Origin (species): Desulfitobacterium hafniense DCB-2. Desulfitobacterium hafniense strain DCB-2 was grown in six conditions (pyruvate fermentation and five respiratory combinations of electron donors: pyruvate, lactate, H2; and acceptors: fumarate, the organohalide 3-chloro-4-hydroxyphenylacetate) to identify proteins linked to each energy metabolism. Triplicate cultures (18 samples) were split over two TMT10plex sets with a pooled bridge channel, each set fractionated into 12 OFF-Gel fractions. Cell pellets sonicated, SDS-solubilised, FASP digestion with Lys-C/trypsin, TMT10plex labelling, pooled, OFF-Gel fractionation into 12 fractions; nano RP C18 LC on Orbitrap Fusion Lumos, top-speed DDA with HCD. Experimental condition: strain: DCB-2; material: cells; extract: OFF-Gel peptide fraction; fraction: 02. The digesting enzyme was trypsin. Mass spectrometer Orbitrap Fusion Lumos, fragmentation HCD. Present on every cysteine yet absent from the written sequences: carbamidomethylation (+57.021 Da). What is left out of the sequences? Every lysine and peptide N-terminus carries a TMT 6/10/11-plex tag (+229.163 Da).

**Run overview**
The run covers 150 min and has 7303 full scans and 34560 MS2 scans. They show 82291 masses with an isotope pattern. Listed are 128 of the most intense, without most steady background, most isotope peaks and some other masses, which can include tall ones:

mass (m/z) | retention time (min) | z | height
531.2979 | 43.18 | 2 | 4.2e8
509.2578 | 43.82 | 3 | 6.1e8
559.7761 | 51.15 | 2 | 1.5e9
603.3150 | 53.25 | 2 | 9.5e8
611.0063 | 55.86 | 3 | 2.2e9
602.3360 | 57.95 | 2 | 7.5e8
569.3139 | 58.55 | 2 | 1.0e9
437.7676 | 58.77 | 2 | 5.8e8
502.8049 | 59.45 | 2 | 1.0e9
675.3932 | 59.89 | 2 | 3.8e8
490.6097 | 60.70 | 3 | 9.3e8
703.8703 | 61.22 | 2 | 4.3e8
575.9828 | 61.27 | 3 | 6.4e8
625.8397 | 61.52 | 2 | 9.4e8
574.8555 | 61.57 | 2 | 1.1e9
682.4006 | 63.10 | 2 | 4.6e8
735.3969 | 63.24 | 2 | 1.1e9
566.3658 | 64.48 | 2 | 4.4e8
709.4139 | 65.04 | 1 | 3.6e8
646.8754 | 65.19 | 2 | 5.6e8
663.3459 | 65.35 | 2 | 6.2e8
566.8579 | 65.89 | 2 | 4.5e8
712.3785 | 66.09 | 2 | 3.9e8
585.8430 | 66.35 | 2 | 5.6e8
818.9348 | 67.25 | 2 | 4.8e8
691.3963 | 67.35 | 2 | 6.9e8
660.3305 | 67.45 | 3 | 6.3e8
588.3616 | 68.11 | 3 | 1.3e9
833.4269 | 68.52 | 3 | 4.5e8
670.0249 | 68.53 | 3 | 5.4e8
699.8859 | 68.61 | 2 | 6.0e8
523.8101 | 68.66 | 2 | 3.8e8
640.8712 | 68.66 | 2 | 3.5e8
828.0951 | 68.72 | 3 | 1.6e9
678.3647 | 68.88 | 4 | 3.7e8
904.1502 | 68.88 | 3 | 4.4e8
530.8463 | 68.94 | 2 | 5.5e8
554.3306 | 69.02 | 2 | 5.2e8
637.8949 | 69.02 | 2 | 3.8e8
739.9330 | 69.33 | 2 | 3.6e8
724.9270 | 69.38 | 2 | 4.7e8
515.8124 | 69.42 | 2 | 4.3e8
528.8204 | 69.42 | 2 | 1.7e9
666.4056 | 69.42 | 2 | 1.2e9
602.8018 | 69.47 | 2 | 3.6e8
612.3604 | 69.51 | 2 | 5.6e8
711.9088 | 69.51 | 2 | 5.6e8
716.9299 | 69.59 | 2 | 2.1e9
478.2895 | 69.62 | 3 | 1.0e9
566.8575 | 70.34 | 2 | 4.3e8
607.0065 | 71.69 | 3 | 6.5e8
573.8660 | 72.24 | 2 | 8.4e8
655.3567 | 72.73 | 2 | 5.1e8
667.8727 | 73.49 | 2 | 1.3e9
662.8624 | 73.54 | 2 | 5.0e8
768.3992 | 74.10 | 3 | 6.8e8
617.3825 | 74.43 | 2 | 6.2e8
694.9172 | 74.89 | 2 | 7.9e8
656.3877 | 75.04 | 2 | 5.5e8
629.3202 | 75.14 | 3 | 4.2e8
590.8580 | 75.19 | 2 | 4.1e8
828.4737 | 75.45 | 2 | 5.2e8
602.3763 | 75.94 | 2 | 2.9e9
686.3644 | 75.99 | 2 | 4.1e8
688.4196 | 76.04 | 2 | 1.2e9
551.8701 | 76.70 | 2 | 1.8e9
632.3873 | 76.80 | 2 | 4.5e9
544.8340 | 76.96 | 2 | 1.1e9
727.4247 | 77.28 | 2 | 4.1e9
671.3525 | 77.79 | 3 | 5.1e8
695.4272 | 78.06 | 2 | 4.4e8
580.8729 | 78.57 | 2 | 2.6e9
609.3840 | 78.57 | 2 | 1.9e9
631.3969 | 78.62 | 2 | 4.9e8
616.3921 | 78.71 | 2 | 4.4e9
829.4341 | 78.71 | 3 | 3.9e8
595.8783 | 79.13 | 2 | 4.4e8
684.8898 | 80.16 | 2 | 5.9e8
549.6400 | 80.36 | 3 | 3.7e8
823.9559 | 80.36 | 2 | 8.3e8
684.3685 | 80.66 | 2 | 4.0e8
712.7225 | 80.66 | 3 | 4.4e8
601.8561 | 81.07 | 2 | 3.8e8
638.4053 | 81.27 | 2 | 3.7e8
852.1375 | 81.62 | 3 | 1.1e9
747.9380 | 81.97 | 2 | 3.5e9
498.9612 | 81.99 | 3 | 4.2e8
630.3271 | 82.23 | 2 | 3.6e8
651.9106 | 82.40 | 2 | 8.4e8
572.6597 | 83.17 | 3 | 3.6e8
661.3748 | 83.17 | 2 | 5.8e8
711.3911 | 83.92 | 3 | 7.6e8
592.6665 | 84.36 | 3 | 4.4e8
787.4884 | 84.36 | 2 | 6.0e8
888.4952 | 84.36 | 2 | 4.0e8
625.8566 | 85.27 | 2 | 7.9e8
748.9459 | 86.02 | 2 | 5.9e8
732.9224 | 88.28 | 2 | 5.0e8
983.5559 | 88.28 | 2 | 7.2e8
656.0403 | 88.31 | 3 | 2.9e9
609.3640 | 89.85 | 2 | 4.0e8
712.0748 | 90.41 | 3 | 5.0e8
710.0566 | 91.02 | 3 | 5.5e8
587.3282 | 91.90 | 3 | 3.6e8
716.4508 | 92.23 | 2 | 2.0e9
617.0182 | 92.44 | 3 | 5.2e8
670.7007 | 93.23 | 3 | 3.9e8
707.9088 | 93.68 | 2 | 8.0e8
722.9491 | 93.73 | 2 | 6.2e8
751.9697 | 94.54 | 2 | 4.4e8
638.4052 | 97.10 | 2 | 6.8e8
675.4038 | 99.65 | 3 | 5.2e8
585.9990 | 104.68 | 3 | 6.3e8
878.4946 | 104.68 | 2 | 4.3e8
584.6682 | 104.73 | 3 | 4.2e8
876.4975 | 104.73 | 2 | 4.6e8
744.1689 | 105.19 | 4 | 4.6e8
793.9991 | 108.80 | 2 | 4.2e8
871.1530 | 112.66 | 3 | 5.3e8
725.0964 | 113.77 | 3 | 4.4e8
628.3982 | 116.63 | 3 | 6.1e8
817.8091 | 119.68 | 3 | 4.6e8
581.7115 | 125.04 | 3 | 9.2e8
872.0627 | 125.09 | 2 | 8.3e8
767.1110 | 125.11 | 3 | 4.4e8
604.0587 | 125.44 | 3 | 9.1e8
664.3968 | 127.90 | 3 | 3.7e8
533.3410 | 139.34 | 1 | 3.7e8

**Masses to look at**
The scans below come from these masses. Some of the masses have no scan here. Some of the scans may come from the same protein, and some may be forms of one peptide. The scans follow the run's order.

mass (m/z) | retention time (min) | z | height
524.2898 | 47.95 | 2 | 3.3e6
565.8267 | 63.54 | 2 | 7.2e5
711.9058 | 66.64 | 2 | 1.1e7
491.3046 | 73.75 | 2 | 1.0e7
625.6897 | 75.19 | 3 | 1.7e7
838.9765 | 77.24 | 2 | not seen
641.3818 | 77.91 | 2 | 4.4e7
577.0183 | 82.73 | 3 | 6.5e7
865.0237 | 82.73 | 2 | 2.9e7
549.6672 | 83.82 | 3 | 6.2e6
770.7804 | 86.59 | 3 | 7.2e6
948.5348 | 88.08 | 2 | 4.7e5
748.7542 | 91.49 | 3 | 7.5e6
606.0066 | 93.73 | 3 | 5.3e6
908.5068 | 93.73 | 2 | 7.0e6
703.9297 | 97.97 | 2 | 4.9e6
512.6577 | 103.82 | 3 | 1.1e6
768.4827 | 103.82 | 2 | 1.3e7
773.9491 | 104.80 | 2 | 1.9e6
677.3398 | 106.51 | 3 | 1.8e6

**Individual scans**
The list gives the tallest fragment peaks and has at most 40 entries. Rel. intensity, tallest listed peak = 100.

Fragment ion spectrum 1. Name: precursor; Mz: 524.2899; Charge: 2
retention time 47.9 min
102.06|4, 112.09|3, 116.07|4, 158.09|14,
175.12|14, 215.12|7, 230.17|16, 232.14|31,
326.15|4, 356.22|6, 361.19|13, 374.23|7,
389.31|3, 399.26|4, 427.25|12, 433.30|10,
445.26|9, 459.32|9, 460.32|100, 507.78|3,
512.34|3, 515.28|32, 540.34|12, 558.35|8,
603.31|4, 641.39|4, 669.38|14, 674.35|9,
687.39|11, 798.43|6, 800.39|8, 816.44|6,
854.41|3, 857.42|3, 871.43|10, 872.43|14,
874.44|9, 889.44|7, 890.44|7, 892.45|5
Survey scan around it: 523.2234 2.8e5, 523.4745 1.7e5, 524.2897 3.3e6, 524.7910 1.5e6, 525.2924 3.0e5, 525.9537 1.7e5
Fragment matches:
| m/z | ion |
|---|---|
| 102.06 | E immonium |
| 112.09 | R-17 immonium |
| 158.09 | y(1)-17 |
| 175.12 | y(1) |
| 215.12 | y(2)-17 |
| 230.17 | cleaved tag |
| 232.14 | y(2) |
| 361.19 | y(3) |
| 427.25 | b(2)-18 |
| 445.26 | b(2) |
| 515.28 | prec-18(2+) |
| 540.34 | b(3)-18 |
| 558.35 | b(3) |
| 603.31 | y(5) |
| 669.38 | b(4)-18 |
| 687.39 | b(4) |
| 798.43 | b(5)-18 |
| 816.44 | b(5) |
Plausible peptides:
  QSLEEGR - confident
Source protein: TRAP dicarboxylate transporter, DctP subunit (Dhaf_4643, B8FXP2)

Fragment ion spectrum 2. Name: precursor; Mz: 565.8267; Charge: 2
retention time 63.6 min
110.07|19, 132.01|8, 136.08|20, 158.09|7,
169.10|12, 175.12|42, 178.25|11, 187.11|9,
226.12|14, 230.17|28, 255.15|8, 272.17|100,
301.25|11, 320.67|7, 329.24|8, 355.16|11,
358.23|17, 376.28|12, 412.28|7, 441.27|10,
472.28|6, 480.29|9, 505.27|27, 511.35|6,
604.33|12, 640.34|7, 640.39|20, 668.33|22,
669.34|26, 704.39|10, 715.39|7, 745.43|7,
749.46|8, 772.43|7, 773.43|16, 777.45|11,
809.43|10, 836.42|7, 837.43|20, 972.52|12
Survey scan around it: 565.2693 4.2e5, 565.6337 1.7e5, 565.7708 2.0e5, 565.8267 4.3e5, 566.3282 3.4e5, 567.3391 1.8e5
Fragment matches:
| m/z | ion |
|---|---|
| 158.09 | y(1)-17 |
| 175.12 | y(1) |
| 230.17 | cleaved tag |
| 715.39 | b(4) |
Plausible peptides:
  LNEEQLR - likely
  EADGLQLR - unlikely
Source protein: TRAP dicarboxylate transporter, DctP subunit (Dhaf_4643, B8FXP2), if the peptide is right

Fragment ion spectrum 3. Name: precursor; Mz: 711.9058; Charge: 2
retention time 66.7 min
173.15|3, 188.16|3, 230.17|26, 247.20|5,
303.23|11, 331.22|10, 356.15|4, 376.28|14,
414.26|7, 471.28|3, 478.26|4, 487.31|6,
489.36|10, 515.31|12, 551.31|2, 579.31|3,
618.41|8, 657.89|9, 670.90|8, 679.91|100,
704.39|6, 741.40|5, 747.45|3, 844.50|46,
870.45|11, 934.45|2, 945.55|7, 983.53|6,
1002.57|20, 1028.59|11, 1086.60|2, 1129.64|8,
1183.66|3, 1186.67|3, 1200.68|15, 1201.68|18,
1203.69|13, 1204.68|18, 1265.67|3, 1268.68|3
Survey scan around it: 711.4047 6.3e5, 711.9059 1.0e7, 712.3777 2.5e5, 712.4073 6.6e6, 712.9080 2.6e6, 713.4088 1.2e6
Fragment matches:
| m/z | ion |
|---|---|
| 230.17 | cleaved tag |
| 303.23 | a(1) |
| 331.22 | b(1) |
| 356.15 | int(PEE) |
| 376.28 | y(1) |
| 414.26 | b(2)-64 |
| 478.26 | b(2) |
| 489.36 | y(2) |
| 515.31 | b(3)-64 |
| 551.31 | a(3) |
| 579.31 | b(3) |
| 618.41 | y(3) |
| 679.91 | prec-64(2+) |
| 741.40 | b(5)-64 |
| 747.45 | y(4) |
| 844.50 | y(5) |
| 870.45 | b(6)-64 |
| 934.45 | b(6) |
| 945.55 | y(6) |
| 983.53 | b(7)-64 |
| 1028.59 | y(7)-64 |
Plausible peptides:
  TM[Oxidation]TPEELK - confident
Source protein: Queuine tRNA-ribosyltransferase (tgt, B8FQV2)

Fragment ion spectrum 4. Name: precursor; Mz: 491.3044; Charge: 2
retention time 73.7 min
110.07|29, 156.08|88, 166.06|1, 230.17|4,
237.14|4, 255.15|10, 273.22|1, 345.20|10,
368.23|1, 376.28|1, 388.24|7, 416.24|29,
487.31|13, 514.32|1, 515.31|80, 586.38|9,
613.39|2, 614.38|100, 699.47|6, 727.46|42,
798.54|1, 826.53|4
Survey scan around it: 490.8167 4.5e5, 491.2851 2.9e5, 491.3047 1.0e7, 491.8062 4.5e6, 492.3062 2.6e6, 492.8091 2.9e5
Fragment matches:
| m/z | ion |
|---|---|
| 110.07 | H immonium |
| 156.08 | y(1) |
| 230.17 | cleaved tag |
| 237.14 | y(2)-18 |
| 255.15 | y(2) |
| 345.20 | b(1) |
| 368.23 | y(3) |
| 388.24 | a(2) |
| 416.24 | b(2) |
| 487.31 | a(3) |
| 515.31 | b(3) |
| 586.38 | a(4) |
| 614.38 | b(4) |
| 699.47 | a(5) |
| 727.46 | b(5) |
| 798.54 | a(6) |
| 826.53 | b(6) |
Plausible peptides:
  DAVVLVH - confident
Source protein: Rhodanese domain protein (Dhaf_1513, B8FP40)

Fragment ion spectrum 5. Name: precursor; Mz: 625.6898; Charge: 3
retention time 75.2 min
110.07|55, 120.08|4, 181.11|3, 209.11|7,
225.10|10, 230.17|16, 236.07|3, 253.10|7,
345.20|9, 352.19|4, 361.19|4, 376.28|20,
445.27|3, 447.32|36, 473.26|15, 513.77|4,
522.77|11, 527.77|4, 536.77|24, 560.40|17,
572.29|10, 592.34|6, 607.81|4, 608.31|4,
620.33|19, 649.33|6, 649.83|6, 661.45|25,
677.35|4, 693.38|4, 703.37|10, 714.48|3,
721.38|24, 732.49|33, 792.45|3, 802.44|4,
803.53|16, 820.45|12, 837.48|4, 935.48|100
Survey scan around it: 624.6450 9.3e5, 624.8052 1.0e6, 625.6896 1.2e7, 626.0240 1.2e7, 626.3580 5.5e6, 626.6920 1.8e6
Fragment matches:
| m/z | ion |
|---|---|
| 110.07 | H immonium |
| 120.08 | F immonium |
| 181.11 | int(HA-28) |
| 209.11 | int(HA) |
| 225.10 | int(DH-28) |
| 230.17 | cleaved tag |
| 253.10 | int(DH) |
| 345.20 | b(1) |
| 376.28 | y(1) |
| 445.27 | a(2) |
| 447.32 | y(2) |
| 473.26 | b(2) |
| 527.77 | b(7)-18(2+) |
| 536.77 | b(7)(2+) |
| 560.40 | y(3) |
| 572.29 | b(8)(2+) |
| 592.34 | a(3) |
| 607.81 | b(9)(2+) |
| 608.31 | b(9)(2+)+i |
| 620.33 | b(3) |
| 649.33 | b(10)-18(2+) |
| 649.83 | b(10)-18(2+)+i |
| 661.45 | y(4) |
| 693.38 | a(4) |
| 703.37 | b(4)-18 |
| 714.48 | y(5)-18 |
| 721.38 | b(4) |
| 732.49 | y(5) |
| 792.45 | a(5) |
| 802.44 | b(5)-18 |
| 803.53 | y(6) |
| 820.45 | b(5) |
| 935.48 | b(6) |
Plausible peptides:
  DQFTVDHAATIAK - confident
Source protein: Rhodanese domain protein (Dhaf_1513, B8FP40)

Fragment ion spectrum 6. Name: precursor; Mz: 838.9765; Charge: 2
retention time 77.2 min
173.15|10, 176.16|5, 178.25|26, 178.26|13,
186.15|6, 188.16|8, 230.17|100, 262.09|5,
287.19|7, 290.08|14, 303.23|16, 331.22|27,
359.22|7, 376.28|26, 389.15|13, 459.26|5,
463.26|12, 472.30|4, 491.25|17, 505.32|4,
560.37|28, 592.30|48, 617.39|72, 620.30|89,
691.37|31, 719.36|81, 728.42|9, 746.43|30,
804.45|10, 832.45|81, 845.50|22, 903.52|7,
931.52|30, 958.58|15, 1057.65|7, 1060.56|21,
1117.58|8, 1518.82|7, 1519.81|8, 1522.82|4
Fragment matches:
| m/z | ion |
|---|---|
| 230.17 | cleaved tag |
| 262.09 | int(CE-28) |
| 290.08 | int(CE) |
| 303.23 | a(1) |
| 331.22 | b(1) |
| 376.28 | y(1) |
| 389.15 | int(CEV) |
| 463.26 | a(2) |
| 491.25 | b(2) |
| 560.37 | y(3) |
| 592.30 | a(3) |
| 617.39 | y(4) |
| 620.30 | b(3) |
| 691.37 | a(4) |
| 719.36 | b(4) |
| 728.42 | y(5)-18 |
| 746.43 | y(5) |
| 804.45 | a(5) |
| 832.45 | b(5) |
| 845.50 | y(6) |
| 903.52 | a(6) |
| 931.52 | b(6) |
| 958.58 | y(7) |
| 1057.65 | y(8) |
| 1060.56 | b(7) |
| 1117.58 | b(8) |
Plausible peptides:
  TCEVLVEGPSK - confident
Source protein: tRNA-2-methylthio-N(6)-dimethylallyladenosine synthase (miaB, Q24X58)

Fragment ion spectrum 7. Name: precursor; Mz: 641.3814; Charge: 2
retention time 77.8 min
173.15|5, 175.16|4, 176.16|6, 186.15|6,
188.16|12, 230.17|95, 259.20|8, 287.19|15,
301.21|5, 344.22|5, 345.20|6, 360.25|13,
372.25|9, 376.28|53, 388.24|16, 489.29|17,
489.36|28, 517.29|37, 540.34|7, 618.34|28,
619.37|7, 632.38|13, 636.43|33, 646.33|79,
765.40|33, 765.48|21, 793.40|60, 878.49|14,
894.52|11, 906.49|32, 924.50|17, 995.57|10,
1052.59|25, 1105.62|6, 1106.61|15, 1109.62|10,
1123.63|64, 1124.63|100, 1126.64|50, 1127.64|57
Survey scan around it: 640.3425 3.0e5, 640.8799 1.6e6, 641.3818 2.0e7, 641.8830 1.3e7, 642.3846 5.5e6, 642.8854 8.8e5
Fragment matches:
| m/z | ion |
|---|---|
| 230.17 | cleaved tag |
| 259.20 | a(1) |
| 287.19 | b(1) |
| 360.25 | a(2) |
| 376.28 | y(1) |
| 388.24 | b(2) |
| 489.29 | a(3) |
| 489.36 | y(2) |
| 517.29 | b(3) |
| 618.34 | a(4) |
| 632.38 | prec-18(2+) |
| 636.43 | y(3) |
| 646.33 | b(4) |
| 765.40 | a(5) |
| 765.48 | y(4) |
| 793.40 | b(5) |
| 878.49 | a(6) |
| 894.52 | y(5) |
| 906.49 | b(6) |
| 995.57 | y(6) |
Plausible peptides:
  GTEEFLK - confident
Source protein: Rhamnan synthesis F (Dhaf_4462, B8FVR3)

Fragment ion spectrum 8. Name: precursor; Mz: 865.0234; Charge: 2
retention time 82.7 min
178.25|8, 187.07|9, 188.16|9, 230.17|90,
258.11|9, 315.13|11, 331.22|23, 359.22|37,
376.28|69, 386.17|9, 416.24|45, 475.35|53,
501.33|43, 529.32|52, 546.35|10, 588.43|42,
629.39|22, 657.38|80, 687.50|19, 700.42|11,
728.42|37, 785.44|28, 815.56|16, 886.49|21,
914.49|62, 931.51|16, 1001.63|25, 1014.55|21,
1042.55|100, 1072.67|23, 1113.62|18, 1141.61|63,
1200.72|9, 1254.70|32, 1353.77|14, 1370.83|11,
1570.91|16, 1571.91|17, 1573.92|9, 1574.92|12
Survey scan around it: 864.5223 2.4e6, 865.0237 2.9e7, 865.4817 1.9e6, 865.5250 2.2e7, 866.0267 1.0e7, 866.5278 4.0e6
Fragment matches:
| m/z | ion |
|---|---|
| 187.07 | int(GE) |
| 230.17 | cleaved tag |
| 258.11 | int(EQ) |
| 315.13 | int(GEQ) |
| 331.22 | a(1) |
| 359.22 | b(1) |
| 376.28 | y(1) |
| 386.17 | int(QAGE) |
| 416.24 | b(2) |
| 475.35 | y(2) |
| 501.33 | a(3) |
| 529.32 | b(3) |
| 588.43 | y(3) |
| 629.39 | a(4) |
| 657.38 | b(4) |
| 687.50 | y(4) |
| 700.42 | a(5) |
| 728.42 | b(5) |
| 785.44 | b(6) |
| 815.56 | y(5) |
| 886.49 | a(7) |
| 914.49 | b(7) |
| 1001.63 | y(7) |
| 1014.55 | a(8) |
| 1042.55 | b(8) |
| 1072.67 | y(8) |
| 1113.62 | a(9) |
| 1141.61 | b(9) |
| 1200.72 | y(9) |
| 1254.70 | b(10) |
| 1353.77 | b(11) |
| 1370.83 | y(11) |
Plausible peptides:
  EGLQAGEQVIVK - confident
Source protein: Efflux transporter, RND family, MFP subunit (Dhaf_4521, B8FWM4)

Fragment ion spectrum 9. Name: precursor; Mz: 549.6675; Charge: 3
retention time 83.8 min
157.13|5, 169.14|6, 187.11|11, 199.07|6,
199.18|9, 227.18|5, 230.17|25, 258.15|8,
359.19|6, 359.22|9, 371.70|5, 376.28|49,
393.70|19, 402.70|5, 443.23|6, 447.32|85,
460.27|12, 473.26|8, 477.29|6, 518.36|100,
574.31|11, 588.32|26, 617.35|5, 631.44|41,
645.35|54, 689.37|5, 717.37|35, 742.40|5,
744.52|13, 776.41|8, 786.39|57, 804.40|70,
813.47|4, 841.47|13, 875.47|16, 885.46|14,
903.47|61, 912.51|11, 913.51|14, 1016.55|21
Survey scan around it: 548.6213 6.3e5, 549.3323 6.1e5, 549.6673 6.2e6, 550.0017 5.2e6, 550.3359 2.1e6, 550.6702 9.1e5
Fragment matches:
| m/z | ion |
|---|---|
| 187.11 | int(SV) |
| 199.18 | int(LL-28) |
| 227.18 | int(LL) |
| 230.17 | cleaved tag |
| 359.22 | b(1) |
| 376.28 | y(1) |
| 447.32 | y(2) |
| 460.27 | b(2) |
| 518.36 | y(3) |
| 588.32 | b(3) |
| 631.44 | y(4) |
| 689.37 | a(4) |
| 717.37 | b(4) |
| 744.52 | y(5) |
| 776.41 | a(5) |
| 786.39 | b(5)-18 |
| 804.40 | b(5) |
| 875.47 | a(6) |
| 885.46 | b(6)-18 |
| 903.47 | b(6) |
| 1016.55 | b(7) |
Plausible peptides:
  ETQESVLLAAK - confident
Source protein: tRNA-2-methylthio-N(6)-dimethylallyladenosine synthase (miaB, Q24X58)

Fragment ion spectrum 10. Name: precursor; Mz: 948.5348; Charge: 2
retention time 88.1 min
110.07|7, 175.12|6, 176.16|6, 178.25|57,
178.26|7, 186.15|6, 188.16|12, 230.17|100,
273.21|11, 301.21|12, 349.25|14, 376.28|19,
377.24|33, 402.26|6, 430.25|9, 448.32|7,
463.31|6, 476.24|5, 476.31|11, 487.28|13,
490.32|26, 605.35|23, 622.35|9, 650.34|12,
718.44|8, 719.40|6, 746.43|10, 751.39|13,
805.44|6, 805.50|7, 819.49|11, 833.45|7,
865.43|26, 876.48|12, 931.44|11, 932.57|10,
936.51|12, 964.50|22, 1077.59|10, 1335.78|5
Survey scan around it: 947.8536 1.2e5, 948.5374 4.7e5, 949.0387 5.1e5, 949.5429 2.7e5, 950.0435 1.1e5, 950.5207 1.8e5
Fragment matches:
| m/z | ion |
|---|---|
| 230.17 | cleaved tag |
| 273.21 | a(1) |
| 301.21 | b(1) |
| 376.28 | y(1) |
| 402.26 | a(2) |
| 430.25 | b(2) |
| 487.28 | b(3) |
| 490.32 | y(2) |
| 605.35 | y(3) |
| 622.35 | a(4) |
| 650.34 | b(4) |
| 718.44 | y(4) |
| 751.39 | b(5) |
| 819.49 | y(5) |
| 865.43 | b(6) |
| 932.57 | y(6) |
| 936.51 | a(7) |
| 964.50 | b(7) |
| 1077.59 | b(8) |
Plausible peptides:
  AEGYTNVITLDNK - confident
Source protein: Rhodanese domain protein (Dhaf_1513, B8FP40)

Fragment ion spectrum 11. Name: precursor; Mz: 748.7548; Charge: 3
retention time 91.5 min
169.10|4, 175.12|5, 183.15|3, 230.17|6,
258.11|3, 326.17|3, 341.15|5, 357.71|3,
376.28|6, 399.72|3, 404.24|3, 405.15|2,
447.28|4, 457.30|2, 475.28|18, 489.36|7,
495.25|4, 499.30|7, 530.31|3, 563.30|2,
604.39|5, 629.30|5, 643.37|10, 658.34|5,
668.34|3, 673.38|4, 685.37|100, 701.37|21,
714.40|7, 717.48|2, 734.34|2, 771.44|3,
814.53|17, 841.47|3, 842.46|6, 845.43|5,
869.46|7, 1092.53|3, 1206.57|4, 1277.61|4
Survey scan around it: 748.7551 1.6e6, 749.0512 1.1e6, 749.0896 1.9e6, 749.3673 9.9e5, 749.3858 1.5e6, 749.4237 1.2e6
Fragment matches:
| m/z | ion |
|---|---|
| 230.17 | cleaved tag |
| 326.17 | int(PLD) |
| 376.28 | y(1) |
| 447.28 | a(3) |
| 475.28 | b(3) |
| 489.36 | y(2) |
| 604.39 | y(3) |
| 643.37 | b(5) |
| 714.40 | b(6) |
| 717.48 | y(4) |
| 814.53 | y(5) |
| 842.46 | b(7) |
Plausible peptides:
  SGTPAAQM[Oxidation]AEQIPLDIK - confident
Source protein: tRNA-2-methylthio-N(6)-dimethylallyladenosine synthase (miaB, Q24X58)

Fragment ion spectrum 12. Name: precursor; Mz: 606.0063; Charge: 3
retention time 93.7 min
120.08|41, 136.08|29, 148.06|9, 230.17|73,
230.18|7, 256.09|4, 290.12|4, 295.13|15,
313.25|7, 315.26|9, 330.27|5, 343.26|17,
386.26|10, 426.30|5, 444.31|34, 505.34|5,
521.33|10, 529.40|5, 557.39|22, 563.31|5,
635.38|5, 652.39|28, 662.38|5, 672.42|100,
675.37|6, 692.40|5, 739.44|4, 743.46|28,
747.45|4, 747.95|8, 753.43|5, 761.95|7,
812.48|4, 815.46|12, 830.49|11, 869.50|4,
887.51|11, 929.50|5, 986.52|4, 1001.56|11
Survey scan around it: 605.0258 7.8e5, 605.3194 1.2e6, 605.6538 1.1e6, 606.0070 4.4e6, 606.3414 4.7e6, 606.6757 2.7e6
Fragment matches:
| m/z | ion |
|---|---|
| 120.08 | F immonium |
| 136.08 | Y immonium |
| 148.06 | y(1) |
| 230.17 | cleaved tag |
| 295.13 | y(2) |
| 315.26 | a(1) |
| 343.26 | b(1) |
| 426.30 | b(2)-18 |
| 444.31 | b(2) |
| 505.34 | int(KF) |
| 521.33 | int(YK) |
| 529.40 | a(3) |
| 557.39 | b(3) |
| 635.38 | int(NYK) |
| 652.39 | y(3) |
| 672.42 | b(4) |
| 692.40 | int(GNYK) |
| 743.46 | b(5) |
| 812.48 | b(6)-18 |
| 815.46 | y(4) |
| 830.49 | b(6) |
| 869.50 | b(7)-18 |
| 887.51 | b(7) |
| 929.50 | y(5) |
| 986.52 | y(6) |
| 1001.56 | b(8) |
Plausible peptides:
  ITIDASGNYKFE - confident
Source protein: Rhodanese domain protein (Dhaf_1513, B8FP40)

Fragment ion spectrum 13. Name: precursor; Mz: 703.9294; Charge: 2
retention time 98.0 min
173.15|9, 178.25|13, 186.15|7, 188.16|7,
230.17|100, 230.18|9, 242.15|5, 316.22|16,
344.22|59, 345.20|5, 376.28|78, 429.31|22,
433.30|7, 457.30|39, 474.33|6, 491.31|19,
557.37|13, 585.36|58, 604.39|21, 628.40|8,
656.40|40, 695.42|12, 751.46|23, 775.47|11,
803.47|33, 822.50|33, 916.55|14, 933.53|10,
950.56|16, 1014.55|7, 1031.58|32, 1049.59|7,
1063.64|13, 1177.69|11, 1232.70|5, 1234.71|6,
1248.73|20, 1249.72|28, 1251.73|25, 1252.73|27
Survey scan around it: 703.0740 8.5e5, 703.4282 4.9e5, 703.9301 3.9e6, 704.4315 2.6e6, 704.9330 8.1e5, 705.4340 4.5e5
Fragment matches:
| m/z | ion |
|---|---|
| 230.17 | cleaved tag |
| 242.15 | int(LQ) |
| 316.22 | a(1) |
| 344.22 | b(1) |
| 376.28 | y(1) |
| 429.31 | a(2) |
| 457.30 | b(2) |
| 491.31 | y(2) |
| 557.37 | a(3) |
| 585.36 | b(3) |
| 604.39 | y(3) |
| 628.40 | a(4) |
| 656.40 | b(4) |
| 695.42 | prec-17(2+) |
| 751.46 | y(4) |
| 775.47 | a(5) |
| 803.47 | b(5) |
| 822.50 | y(5) |
| 916.55 | b(6) |
| 933.53 | y(6)-17 |
| 950.56 | y(6) |
| 1014.55 | b(7)-17 |
| 1031.58 | b(7) |
| 1063.64 | y(7) |
Plausible peptides:
  NLQAFLDK - confident
Source protein: Rhodanese domain protein (Dhaf_1513, B8FP40)

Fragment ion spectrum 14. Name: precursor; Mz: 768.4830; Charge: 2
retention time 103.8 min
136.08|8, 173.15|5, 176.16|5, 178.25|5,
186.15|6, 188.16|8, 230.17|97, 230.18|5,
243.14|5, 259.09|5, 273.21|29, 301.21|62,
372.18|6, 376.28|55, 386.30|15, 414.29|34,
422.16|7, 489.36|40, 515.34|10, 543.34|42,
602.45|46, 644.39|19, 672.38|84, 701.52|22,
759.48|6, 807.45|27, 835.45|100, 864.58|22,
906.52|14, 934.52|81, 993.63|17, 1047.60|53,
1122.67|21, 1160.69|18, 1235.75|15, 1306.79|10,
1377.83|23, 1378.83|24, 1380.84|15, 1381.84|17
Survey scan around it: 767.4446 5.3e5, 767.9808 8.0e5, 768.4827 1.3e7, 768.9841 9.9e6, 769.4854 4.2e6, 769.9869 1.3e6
Fragment matches:
| m/z | ion |
|---|---|
| 136.08 | Y immonium |
| 230.17 | cleaved tag |
| 243.14 | int(IE) |
| 259.09 | int(EE) |
| 273.21 | a(1) |
| 301.21 | b(1) |
| 372.18 | int(IEE) |
| 376.28 | y(1) |
| 386.30 | a(2) |
| 414.29 | b(2) |
| 422.16 | int(EEY) |
| 489.36 | y(2) |
| 515.34 | a(3) |
| 543.34 | b(3) |
| 602.45 | y(3) |
| 644.39 | a(4) |
| 672.38 | b(4) |
| 701.52 | y(4) |
| 759.48 | prec-18(2+) |
| 807.45 | a(5) |
| 835.45 | b(5) |
| 864.58 | y(5) |
| 906.52 | a(6) |
| 934.52 | b(6) |
| 993.63 | y(6) |
| 1047.60 | b(7) |
| 1122.67 | y(7) |
| 1160.69 | b(8) |
| 1235.75 | y(8) |
Plausible peptides:
  AIEEYVLLK - confident
Source protein: Cof-like hydrolase (Dhaf_4730, B8FYX3)

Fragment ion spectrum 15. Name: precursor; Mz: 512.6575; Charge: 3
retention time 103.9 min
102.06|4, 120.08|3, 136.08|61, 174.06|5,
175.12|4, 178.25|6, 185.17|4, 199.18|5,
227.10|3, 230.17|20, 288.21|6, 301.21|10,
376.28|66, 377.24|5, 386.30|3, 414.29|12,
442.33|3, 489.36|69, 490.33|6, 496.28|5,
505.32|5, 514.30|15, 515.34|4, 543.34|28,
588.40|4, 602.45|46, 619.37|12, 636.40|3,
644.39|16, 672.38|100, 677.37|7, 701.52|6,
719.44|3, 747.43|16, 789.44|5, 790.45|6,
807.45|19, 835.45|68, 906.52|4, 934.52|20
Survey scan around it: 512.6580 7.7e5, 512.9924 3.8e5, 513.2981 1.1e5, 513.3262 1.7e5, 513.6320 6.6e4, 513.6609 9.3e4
The same neutral mass as scan 14, in a different charge state and at about the same time. The peaks in common include scan 14's b(3), b(4), b(5), b(6), y(1), y(2), y(3) and y(4).
Fragment matches:
| m/z | ion |
|---|---|
| 102.06 | E immonium |
| 136.08 | Y immonium |
| 230.17 | cleaved tag |
| 301.21 | b(1) |
| 376.28 | y(1) |
| 386.30 | a(2) |
| 414.29 | b(2) |
| 489.36 | y(2) |
| 515.34 | a(3) |
| 543.34 | b(3) |
| 602.45 | y(3) |
| 644.39 | a(4) |
| 672.38 | b(4) |
| 701.52 | y(4) |
| 807.45 | a(5) |
| 835.45 | b(5) |
| 906.52 | a(6) |
| 934.52 | b(6) |
Plausible peptides:
  AIEEYVLLK - confident
Source protein: Cof-like hydrolase (Dhaf_4730, B8FYX3)

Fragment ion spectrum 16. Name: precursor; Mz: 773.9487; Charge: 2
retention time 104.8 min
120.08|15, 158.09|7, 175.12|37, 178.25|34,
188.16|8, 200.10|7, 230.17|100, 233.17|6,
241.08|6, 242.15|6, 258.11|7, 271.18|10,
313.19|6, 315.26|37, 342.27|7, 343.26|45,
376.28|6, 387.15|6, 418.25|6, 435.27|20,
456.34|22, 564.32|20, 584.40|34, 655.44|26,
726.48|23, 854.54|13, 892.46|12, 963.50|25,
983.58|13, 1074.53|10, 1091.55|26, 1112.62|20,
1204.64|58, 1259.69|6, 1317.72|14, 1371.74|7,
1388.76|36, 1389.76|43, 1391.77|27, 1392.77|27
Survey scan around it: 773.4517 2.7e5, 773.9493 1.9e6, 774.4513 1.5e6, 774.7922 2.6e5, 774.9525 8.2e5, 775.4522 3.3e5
Fragment matches:
| m/z | ion |
|---|---|
| 120.08 | F immonium |
| 158.09 | y(1)-17 |
| 175.12 | y(1) |
| 200.10 | int(QA) |
| 230.17 | cleaved tag |
| 242.15 | int(LQ) |
| 258.11 | int(QE) |
| 271.18 | y(2)-17 |
| 313.19 | int(LQA) |
| 315.26 | a(1) |
| 343.26 | b(1) |
| 387.15 | int(QEE) |
| 418.25 | y(3)-17 |
| 435.27 | y(3) |
| 456.34 | b(2) |
| 564.32 | y(4) |
| 584.40 | b(3) |
| 655.44 | b(4) |
| 726.48 | b(5) |
| 854.54 | b(6) |
| 892.46 | y(7) |
| 963.50 | y(8) |
| 983.58 | b(7) |
| 1074.53 | y(9)-17 |
| 1091.55 | y(9) |
| 1112.62 | b(8) |
| 1204.64 | y(10) |
| 1259.69 | b(9) |
Plausible peptides:
  ILQAAQEEFLR - confident
Source protein: Transcriptional regulator, TetR family (Dhaf_4628, B8FXM8)

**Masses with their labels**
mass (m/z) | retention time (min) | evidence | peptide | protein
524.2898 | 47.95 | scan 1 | QSLEEGR | TRAP dicarboxylate transporter, DctP subunit (B8FXP2)
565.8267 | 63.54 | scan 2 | LNEEQLR (uncertain) | TRAP dicarboxylate transporter, DctP subunit (B8FXP2), if the peptide is right
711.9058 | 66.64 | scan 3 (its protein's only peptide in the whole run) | TM[Oxidation]TPEELK | tgt (rests on one peptide)
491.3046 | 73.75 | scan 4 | DAVVLVH | Rhodanese domain protein (B8FP40)
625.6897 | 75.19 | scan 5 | DQFTVDHAATIAK | Rhodanese domain protein (B8FP40)
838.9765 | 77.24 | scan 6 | TCEVLVEGPSK | miaB
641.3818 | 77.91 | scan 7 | GTEEFLK | Rhamnan synthesis F (B8FVR3)
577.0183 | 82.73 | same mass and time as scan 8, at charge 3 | EGLQAGEQVIVK | Efflux transporter, RND family, MFP subunit (B8FWM4)
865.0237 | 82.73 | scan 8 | EGLQAGEQVIVK | Efflux transporter, RND family, MFP subunit (B8FWM4)
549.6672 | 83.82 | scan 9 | ETQESVLLAAK | miaB
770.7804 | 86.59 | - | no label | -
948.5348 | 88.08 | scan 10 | AEGYTNVITLDNK | Rhodanese domain protein (B8FP40)
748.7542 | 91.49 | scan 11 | SGTPAAQM[Oxidation]AEQIPLDIK | miaB
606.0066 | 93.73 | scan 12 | ITIDASGNYKFE | Rhodanese domain protein (B8FP40)
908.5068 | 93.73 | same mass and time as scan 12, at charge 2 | ITIDASGNYKFE | Rhodanese domain protein (B8FP40)
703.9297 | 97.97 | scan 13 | NLQAFLDK | Rhodanese domain protein (B8FP40)
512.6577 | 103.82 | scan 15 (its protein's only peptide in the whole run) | AIEEYVLLK | Cof-like hydrolase (B8FYX3) (rests on one peptide)
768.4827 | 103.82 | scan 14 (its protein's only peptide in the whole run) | AIEEYVLLK | Cof-like hydrolase (B8FYX3) (rests on one peptide)
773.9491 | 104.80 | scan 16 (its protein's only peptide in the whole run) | ILQAAQEEFLR | Transcriptional regulator, TetR family (B8FXM8) (rests on one peptide)
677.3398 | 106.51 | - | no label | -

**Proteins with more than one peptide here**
- Scans 4, 5, 10, 12 and 13: 5 peptides of Rhodanese domain protein (Dhaf_1513, B8FP40). These scans cover residues 133-139, 149-156, 231-243 and 274-298 of its 298 residues.
- Scans 6, 9 and 11: 3 peptides of tRNA-2-methylthio-N(6)-dimethylallyladenosine synthase (miaB, Q24X58). These scans cover residues 139-149, 345-361 and 387-397 of its 447 residues.